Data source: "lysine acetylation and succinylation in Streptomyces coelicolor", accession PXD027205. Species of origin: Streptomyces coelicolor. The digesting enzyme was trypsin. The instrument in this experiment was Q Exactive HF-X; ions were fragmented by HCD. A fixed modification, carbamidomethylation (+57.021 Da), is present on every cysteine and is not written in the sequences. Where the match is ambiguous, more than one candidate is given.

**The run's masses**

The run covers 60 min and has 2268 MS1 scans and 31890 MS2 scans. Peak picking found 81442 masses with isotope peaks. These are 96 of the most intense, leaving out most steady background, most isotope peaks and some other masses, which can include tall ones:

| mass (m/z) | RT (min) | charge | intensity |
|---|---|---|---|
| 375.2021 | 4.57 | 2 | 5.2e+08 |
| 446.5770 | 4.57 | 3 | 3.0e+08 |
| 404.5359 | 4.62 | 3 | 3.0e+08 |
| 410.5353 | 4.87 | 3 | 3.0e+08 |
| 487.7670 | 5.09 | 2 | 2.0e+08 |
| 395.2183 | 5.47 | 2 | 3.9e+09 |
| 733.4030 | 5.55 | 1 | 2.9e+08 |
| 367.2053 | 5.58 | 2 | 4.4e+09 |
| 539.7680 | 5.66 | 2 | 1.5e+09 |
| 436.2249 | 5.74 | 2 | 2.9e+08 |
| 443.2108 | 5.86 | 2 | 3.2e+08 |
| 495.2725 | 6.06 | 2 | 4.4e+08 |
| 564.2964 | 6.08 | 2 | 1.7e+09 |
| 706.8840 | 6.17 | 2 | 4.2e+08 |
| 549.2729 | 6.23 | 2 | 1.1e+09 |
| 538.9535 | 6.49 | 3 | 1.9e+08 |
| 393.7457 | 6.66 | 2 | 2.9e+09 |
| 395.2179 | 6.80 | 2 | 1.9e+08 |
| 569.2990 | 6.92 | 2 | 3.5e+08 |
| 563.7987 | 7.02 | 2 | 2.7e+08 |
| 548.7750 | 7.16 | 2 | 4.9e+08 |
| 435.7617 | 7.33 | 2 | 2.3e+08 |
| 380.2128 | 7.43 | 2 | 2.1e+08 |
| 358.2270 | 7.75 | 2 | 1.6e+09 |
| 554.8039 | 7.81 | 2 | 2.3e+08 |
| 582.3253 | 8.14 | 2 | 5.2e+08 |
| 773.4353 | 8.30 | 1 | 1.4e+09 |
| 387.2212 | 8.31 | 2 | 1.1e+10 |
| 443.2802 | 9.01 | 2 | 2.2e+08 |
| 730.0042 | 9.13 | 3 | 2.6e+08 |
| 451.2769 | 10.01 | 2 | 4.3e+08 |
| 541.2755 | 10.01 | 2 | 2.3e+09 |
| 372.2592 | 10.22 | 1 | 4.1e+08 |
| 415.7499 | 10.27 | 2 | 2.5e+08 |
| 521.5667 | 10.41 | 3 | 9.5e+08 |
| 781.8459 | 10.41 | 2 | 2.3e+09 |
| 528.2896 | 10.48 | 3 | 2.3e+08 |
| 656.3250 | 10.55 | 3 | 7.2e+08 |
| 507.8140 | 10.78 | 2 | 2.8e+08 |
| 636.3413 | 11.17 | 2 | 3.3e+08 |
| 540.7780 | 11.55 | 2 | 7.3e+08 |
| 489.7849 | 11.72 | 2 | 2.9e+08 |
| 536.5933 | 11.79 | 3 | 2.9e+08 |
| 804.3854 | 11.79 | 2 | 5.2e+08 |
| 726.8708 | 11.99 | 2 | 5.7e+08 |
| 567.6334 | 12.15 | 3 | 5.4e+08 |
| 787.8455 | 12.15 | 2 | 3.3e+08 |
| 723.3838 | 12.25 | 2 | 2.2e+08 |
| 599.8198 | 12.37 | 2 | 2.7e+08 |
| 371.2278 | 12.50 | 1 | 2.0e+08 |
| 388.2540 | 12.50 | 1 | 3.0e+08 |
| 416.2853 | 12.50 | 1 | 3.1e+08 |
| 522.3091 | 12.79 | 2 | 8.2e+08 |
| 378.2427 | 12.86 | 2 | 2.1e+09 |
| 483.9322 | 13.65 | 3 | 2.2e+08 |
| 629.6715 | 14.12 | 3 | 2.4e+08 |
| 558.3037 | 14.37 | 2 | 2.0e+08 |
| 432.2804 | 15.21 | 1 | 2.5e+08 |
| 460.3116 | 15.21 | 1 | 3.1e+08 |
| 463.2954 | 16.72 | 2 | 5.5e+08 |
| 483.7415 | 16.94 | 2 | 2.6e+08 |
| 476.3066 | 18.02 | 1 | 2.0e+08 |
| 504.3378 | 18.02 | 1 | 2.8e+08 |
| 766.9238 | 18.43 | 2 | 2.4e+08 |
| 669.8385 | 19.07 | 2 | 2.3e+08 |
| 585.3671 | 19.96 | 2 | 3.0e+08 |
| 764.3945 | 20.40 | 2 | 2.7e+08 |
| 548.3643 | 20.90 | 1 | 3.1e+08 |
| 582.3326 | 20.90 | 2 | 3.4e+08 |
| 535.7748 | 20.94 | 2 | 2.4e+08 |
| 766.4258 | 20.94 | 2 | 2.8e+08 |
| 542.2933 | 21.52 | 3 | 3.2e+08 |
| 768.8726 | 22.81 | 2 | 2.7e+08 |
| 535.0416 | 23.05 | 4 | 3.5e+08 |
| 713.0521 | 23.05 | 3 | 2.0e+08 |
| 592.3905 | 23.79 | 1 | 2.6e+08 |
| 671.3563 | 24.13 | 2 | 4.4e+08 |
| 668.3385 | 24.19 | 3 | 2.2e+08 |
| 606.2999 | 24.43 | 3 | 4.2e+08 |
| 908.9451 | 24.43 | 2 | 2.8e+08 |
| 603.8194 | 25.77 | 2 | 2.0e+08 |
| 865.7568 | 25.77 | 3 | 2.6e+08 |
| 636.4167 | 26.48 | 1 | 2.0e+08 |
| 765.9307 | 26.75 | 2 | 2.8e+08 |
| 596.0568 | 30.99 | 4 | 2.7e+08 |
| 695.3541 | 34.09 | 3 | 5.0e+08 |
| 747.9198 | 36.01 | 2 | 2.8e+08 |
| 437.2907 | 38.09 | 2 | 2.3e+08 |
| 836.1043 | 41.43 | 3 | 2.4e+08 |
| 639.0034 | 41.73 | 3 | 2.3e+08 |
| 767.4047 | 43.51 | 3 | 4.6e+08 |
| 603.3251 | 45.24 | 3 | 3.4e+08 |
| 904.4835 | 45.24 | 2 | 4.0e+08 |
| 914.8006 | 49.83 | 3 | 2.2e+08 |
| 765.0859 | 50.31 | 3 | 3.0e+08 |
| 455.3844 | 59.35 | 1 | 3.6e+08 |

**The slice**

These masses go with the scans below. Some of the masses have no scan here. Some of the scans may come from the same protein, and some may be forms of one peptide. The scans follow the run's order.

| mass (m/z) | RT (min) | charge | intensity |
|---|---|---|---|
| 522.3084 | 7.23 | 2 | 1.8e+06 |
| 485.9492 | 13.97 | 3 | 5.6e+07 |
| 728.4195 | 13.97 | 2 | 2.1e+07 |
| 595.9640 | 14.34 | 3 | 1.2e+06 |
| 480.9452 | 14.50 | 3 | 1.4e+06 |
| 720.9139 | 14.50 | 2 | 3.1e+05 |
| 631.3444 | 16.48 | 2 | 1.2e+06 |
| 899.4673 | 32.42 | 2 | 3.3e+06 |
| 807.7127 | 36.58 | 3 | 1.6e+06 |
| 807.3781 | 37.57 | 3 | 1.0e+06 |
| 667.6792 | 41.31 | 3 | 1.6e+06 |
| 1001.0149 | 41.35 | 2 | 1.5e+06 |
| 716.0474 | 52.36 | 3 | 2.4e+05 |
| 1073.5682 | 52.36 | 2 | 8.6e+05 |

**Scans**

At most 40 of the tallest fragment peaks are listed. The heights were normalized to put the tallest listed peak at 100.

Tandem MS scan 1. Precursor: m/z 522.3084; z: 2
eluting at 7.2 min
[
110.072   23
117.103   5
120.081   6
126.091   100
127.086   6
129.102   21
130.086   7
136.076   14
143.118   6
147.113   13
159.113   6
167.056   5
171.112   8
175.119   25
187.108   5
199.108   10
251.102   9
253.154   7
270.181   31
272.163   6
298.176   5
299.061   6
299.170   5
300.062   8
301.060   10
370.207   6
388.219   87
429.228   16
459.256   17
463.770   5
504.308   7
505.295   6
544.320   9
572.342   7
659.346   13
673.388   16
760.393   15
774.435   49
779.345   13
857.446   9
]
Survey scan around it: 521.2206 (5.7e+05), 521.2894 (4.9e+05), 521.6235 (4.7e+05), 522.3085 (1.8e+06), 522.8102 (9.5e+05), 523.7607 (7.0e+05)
Best candidate: VK(ac)TTLAPGSK 99%
Annotated peaks: y1+ (147.113), y4+ (388.219), y5+ (459.256), y6+ (572.342), y7+ (673.388), y8+ (774.435), b2+ (270.181), y1-H2O+ (129.102), y1-NH3+ (130.086), y4-H2O+ (370.207), y9-H2O++ (463.770), b2-NH3+ (253.154), imm K(ac)-NH3 (126.091), imm K(ac) (143.118)

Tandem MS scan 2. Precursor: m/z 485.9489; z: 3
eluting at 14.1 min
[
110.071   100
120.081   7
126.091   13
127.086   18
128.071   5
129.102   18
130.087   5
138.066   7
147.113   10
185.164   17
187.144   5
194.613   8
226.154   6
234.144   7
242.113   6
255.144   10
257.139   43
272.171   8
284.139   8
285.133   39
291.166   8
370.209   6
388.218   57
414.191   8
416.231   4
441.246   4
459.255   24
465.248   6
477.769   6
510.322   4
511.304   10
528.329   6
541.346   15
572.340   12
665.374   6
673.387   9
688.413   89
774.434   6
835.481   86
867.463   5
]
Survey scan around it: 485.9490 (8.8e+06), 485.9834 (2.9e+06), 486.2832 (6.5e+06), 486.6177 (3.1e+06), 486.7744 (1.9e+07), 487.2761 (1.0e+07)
Best candidate: no peptide assigned

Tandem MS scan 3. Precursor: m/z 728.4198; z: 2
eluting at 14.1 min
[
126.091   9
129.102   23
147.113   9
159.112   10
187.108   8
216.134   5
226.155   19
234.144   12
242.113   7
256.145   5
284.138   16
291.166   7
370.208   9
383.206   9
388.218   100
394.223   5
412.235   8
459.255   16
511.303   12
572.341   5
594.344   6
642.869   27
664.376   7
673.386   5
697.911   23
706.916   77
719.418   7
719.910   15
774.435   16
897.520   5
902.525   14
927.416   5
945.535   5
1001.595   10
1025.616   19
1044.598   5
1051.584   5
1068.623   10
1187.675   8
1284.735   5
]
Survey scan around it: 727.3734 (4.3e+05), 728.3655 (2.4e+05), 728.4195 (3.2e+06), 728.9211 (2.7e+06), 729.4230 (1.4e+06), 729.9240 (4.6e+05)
Best candidate: K(carb)PWVKTTLAPGSK 45% or KPWVK(carb)TTLAPGSK 40%
Same sequence; the site is what is uncertain.
Annotated peaks for the first candidate: y1+ (147.113), y2+ (234.144), y3+ (291.166), y4+ (388.218), y5+ (459.255), y6+ (572.341), y7+ (673.386), y8+ (774.435), y9+ (902.525), y10+ (1001.595), y11+ (1187.675), y11++ (594.344), y12+ (1284.735), y12++ (642.869), b9+ (1068.623), y1-H2O+ (129.102), y2-H2O+ (216.134), y4-H2O+ (370.208), b9-NH3+ (1051.584), precursor-H2O++ (719.418), precursor-NH3++ (719.910), internal-PGS (242.113), internal-PW-CO (256.145), internal-PW (284.138), internal-PWV (383.206), internal-PWVK (511.303)

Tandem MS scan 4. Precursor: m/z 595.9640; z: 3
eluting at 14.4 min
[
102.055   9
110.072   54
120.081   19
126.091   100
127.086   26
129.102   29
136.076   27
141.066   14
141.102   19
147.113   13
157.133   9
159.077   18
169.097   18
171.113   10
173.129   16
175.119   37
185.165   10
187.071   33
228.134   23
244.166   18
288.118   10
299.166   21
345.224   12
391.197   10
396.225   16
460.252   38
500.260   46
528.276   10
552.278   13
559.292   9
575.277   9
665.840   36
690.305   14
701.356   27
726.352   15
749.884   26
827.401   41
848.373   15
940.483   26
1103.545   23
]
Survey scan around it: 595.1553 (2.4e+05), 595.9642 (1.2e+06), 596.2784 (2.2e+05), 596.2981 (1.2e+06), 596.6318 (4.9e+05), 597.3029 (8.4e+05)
Best candidate: ADTPAGK(ac)YLTEHGVER 99%
Annotated peaks: y1+ (175.119), y4+ (460.252), y6+ (726.352), y7+ (827.401), y8+ (940.483), y9+ (1103.545), y9++ (552.278), y11++ (665.840), y12++ (701.356), y13++ (749.884), y13+++ (500.260), b2+ (187.071), b3+ (288.118), a2+ (159.077), internal-PA-CO (141.102), internal-PA (169.097), internal-GK(ac) (228.134), internal-GK(ac)Y (391.197), internal-PAGK(ac) (396.225), imm E (102.055), imm H (110.072), imm K(ac)-NH3 (126.091), imm Y (136.076)

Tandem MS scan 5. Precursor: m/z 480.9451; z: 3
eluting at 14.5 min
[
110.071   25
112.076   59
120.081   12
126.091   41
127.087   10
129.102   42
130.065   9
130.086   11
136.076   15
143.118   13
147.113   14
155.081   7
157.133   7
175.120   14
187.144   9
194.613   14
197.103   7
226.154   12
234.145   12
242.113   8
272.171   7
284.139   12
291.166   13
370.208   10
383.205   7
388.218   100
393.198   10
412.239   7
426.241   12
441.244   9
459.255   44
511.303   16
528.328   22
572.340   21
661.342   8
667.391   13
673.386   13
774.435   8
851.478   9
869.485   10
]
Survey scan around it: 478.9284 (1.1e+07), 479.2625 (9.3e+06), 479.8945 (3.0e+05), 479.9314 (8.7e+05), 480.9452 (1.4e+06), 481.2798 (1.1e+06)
Relative to scan 1, this peptide measures about 397.21 Da heavier. Shared peaks include that scan's y1+, y4+, y5+, y6+, y7+ and y8+. Shifted by that mass: scan 1's b2+ to 667.391 (b5+ here).
Best candidate: KPWVK(fo)TTLAPGSK 90%
Annotated peaks: y1+ (147.113), y2+ (234.145), y3+ (291.166), y4+ (388.218), y4++ (194.613), y5+ (459.255), y6+ (572.340), y7+ (673.386), y8+ (774.435), b2+ (226.154), b4+ (511.303), b5+ (667.391), b7+ (869.485), y1-H2O+ (129.102), y1-NH3+ (130.086), y4-H2O+ (370.208), y5-H2O+ (441.244), b7-H2O+ (851.478), b7-H2O++ (426.241), internal-PG-CO (127.087), internal-PG (155.081), internal-PGS (242.113), internal-PW (284.139), internal-PWV (383.205)

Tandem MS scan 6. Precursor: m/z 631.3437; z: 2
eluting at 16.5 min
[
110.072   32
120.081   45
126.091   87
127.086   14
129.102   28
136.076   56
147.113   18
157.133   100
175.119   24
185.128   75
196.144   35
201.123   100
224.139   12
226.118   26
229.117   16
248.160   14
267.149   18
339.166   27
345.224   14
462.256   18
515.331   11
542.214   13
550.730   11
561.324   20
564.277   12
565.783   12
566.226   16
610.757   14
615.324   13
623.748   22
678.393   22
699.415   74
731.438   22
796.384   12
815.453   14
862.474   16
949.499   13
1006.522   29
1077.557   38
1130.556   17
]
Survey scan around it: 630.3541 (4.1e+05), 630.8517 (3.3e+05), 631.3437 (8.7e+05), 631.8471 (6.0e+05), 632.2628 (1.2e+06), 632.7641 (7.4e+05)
Best candidate: ALAGSMK(ac)VDVTK 99%
Annotated peaks: y1+ (147.113), y2+ (248.160), y4+ (462.256), y5+ (561.324), y7+ (862.474), y8+ (949.499), y9+ (1006.522), y10+ (1077.557), b2+ (185.128), y1-H2O+ (129.102), a2+ (157.133), imm K(ac)-NH3 (126.091)

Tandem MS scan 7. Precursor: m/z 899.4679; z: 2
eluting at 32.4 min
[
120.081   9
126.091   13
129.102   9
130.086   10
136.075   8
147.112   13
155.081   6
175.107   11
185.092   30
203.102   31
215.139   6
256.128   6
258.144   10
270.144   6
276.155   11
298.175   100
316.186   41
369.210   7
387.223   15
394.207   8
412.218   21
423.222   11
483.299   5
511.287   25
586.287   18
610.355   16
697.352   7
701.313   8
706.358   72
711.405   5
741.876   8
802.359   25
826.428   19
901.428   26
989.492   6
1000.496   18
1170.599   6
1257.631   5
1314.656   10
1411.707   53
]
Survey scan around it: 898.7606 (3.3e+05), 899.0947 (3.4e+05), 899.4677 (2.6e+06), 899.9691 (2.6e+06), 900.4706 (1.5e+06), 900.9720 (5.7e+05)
Best candidate: TTLAPGSK(ac)VVTDYFEK 99%
Annotated peaks: y1+ (147.112), y2+ (276.155), y3+ (423.222), y4+ (586.287), y5+ (701.313), y6+ (802.359), y7+ (901.428), y8+ (1000.496), y9+ (1170.599), y10+ (1257.631), y11+ (1314.656), y12+ (1411.707), y12++ (706.358), y13++ (741.876), b2+ (203.102), b3+ (316.186), b4+ (387.223), y1-H2O+ (129.102), y1-NH3+ (130.086), y2-H2O+ (258.144), y12-H2O++ (697.352), b2-H2O+ (185.092), b3-H2O+ (298.175), b4-H2O+ (369.210), a2+ (175.107), internal-PG (155.081), internal-TL (215.139), internal-PGSK(ac) (412.218), internal-PGSK(ac)V (511.287), internal-PGSK(ac)VV (610.355), imm F (120.081), imm K(ac)-NH3 (126.091), imm Y (136.075)

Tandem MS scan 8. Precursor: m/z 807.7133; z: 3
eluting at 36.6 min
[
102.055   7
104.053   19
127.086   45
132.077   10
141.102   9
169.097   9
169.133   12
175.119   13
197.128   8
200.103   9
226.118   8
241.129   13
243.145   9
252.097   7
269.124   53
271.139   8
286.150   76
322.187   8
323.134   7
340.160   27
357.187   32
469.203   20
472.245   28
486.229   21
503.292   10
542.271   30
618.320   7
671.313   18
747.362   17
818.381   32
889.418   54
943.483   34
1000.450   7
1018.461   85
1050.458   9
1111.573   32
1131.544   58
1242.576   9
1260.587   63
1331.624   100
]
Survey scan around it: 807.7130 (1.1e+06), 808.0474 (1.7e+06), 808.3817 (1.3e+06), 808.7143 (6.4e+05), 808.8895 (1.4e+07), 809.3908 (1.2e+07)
Best candidate: K(carb)PPYFEGMGMEPAPVEDISGAR 40%
Annotated peaks: y1+ (175.119), y5+ (503.292), y6+ (618.320), y7+ (747.362), y9+ (943.483), y9++ (472.245), y11+ (1111.573), y3-NH3+ (286.150), y5-H2O++ (243.145), imm E (102.055), imm M (104.053)

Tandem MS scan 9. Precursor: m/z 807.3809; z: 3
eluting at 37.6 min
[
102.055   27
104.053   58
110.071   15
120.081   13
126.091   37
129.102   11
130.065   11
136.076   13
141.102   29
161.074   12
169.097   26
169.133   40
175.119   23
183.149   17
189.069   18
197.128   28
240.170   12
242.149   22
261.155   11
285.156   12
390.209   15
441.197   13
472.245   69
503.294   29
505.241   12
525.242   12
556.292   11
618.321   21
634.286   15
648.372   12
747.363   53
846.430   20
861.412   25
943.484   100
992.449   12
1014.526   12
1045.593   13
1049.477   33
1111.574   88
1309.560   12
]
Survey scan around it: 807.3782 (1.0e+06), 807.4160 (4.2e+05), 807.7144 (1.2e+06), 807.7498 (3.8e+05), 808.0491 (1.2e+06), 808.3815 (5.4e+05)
Best candidate: K(ac)PPYFEGMGMEPAPVEDISGAR 95%
Annotated peaks: y1+ (175.119), y4+ (390.209), y5+ (503.294), y6+ (618.321), y7+ (747.363), y8+ (846.430), y9+ (943.484), y9++ (472.245), y10+ (1014.526), y11+ (1111.574), y11++ (556.292), b7+ (861.412), b8+ (992.449), b9+ (1049.477), b9++ (525.242), b11+ (1309.560), a2+ (240.170), internal-PA-CO (141.102), internal-GM-CO (161.074), internal-PA (169.097), internal-PV-CO (169.133), internal-GM (189.069), internal-PV (197.128), internal-PVED (441.197), internal-PPYF (505.241), internal-PPYFE (634.286), imm E (102.055), imm M (104.053), imm F (120.081), imm K(ac)-NH3 (126.091), imm Y (136.076)

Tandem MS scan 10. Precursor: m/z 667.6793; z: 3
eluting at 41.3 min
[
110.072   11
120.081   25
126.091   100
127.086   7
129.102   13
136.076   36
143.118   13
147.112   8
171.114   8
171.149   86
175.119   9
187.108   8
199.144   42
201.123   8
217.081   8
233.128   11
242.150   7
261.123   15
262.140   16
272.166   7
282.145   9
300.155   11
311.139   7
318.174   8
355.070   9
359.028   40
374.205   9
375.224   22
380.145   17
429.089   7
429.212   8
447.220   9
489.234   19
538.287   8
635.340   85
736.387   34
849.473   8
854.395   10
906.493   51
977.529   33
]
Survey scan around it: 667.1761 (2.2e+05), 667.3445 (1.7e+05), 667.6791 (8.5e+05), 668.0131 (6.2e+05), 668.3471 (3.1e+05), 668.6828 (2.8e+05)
Best candidate: VVTDYFEK(ac)AGLTPYLDK 99%
Annotated peaks: y1+ (147.112), y2+ (262.140), y3+ (375.224), y4+ (538.287), y5+ (635.340), y5++ (318.174), y6+ (736.387), y7+ (849.473), y8+ (906.493), y9+ (977.529), b2+ (199.144), b7+ (854.395), y1-H2O+ (129.102), a2+ (171.149), internal-GL (171.114), internal-VT (201.123), internal-TD (217.081), internal-PY-CO (233.128), internal-K(ac)A (242.150), internal-PY (261.123), internal-EK(ac)-H2O (282.145), internal-EK(ac) (300.155), internal-YF (311.139), internal-PYL (374.205), internal-TDY (380.145), internal-PYLD (489.234), imm F (120.081), imm K(ac)-NH3 (126.091), imm Y (136.076), imm K(ac) (143.118)

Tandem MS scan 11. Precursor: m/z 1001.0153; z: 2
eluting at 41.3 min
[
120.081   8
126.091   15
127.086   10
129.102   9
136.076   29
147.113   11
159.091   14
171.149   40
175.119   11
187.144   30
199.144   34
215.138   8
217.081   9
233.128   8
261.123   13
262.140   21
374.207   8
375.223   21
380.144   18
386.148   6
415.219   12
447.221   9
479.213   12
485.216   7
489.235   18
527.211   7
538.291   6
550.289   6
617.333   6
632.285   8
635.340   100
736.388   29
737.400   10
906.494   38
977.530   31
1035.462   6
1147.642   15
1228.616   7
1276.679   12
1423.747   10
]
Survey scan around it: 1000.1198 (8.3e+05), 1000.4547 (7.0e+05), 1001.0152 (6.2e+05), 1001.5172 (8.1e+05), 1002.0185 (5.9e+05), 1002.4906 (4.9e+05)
The same neutral mass as scan 10, at another charge and at about the same time. Shared peaks include that scan's y1+, y2+, y3+, y4+, y5+, y6+, y8+ and y9+.
Best candidate: VVTDYFEK(ac)AGLTPYLDK 99%
Annotated peaks: y1+ (147.113), y2+ (262.140), y3+ (375.223), y4+ (538.291), y5+ (635.340), y6+ (736.388), y8+ (906.494), y9+ (977.530), y10+ (1147.642), y11+ (1276.679), y12+ (1423.747), b2+ (199.144), b4+ (415.219), y1-H2O+ (129.102), y5-H2O+ (617.333), a2+ (171.149), internal-LT-CO (187.144), internal-LT (215.138), internal-TD (217.081), internal-PY-CO (233.128), internal-PY (261.123), internal-PYL (374.207), internal-TDY (380.144), internal-FEK(ac) (447.221), internal-VTDY (479.213), internal-PYLD (489.235), internal-TDYF (527.211), imm F (120.081), imm K(ac)-NH3 (126.091), imm Y (136.076)

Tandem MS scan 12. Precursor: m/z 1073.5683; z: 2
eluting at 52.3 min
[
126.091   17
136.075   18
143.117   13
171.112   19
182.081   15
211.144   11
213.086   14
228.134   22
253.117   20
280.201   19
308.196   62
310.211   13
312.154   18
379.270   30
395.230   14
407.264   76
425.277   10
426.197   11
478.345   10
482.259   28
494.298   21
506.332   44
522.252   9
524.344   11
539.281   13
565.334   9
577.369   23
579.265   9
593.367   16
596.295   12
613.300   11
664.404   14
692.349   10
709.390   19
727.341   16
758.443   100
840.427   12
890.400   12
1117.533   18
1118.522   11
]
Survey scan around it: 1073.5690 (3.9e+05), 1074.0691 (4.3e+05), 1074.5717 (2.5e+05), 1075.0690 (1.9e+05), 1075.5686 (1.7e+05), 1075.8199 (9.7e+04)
Best candidate: INPDVK(ac)MNYLASPPLVVAY 90%
Annotated peaks: y1+ (182.081), y2+ (253.117), y7+ (758.443), b2+ (228.134), b5+ (539.281), b6+ (709.390), b7+ (840.427), b9+ (1117.533), b5-NH3+ (522.252), internal-PPL (308.196), internal-PLV (310.211), internal-PDV (312.154), internal-SPPL (395.230), internal-PPLV (407.264), internal-NPDV (426.197), internal-PDVK(ac) (482.259), internal-PPLVV (506.332), internal-PPLVVA (577.369), internal-PDVK(ac)M (613.300), internal-PDVK(ac)MN (727.341), imm K(ac)-NH3 (126.091), imm Y (136.075), imm K(ac) (143.117)

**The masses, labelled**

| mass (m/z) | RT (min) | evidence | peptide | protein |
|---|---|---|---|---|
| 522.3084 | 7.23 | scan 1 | VK(ac)TTLAPGSK | sacA |
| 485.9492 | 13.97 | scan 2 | unknown | - |
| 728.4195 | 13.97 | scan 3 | K(carb)PWVKTTLAPGSK (site uncertain) | sacA |
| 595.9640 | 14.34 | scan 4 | ADTPAGK(ac)YLTEHGVER | sacA |
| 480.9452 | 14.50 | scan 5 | KPWVK(fo)TTLAPGSK | sacA |
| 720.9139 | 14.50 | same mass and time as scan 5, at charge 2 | KPWVK(fo)TTLAPGSK | sacA |
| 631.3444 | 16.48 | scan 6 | ALAGSMK(ac)VDVTK | sacA |
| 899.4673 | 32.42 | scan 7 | TTLAPGSK(ac)VVTDYFEK | sacA |
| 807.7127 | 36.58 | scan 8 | K(carb)PPYFEGMGMEPAPVEDISGAR (only a guess) | sacA, if the peptide is right |
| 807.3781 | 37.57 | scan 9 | K(ac)PPYFEGMGMEPAPVEDISGAR | sacA |
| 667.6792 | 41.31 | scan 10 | VVTDYFEK(ac)AGLTPYLDK | sacA |
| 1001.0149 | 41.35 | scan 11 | VVTDYFEK(ac)AGLTPYLDK | sacA |
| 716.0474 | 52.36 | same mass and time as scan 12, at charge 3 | INPDVK(ac)MNYLASPPLVVAY | sacA |
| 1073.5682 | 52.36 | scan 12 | INPDVK(ac)MNYLASPPLVVAY | sacA |

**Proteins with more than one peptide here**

- Scans 1, 3, 4, 5, 6, 7, 9, 10, 11 and 12: 8 peptides of Aconitate hydratase (sacA, Q7AKF3). These scans cover residues 472-501, 550-580, 653-674 and 696-711 of its 904 residues. Scan 8 may belong here too.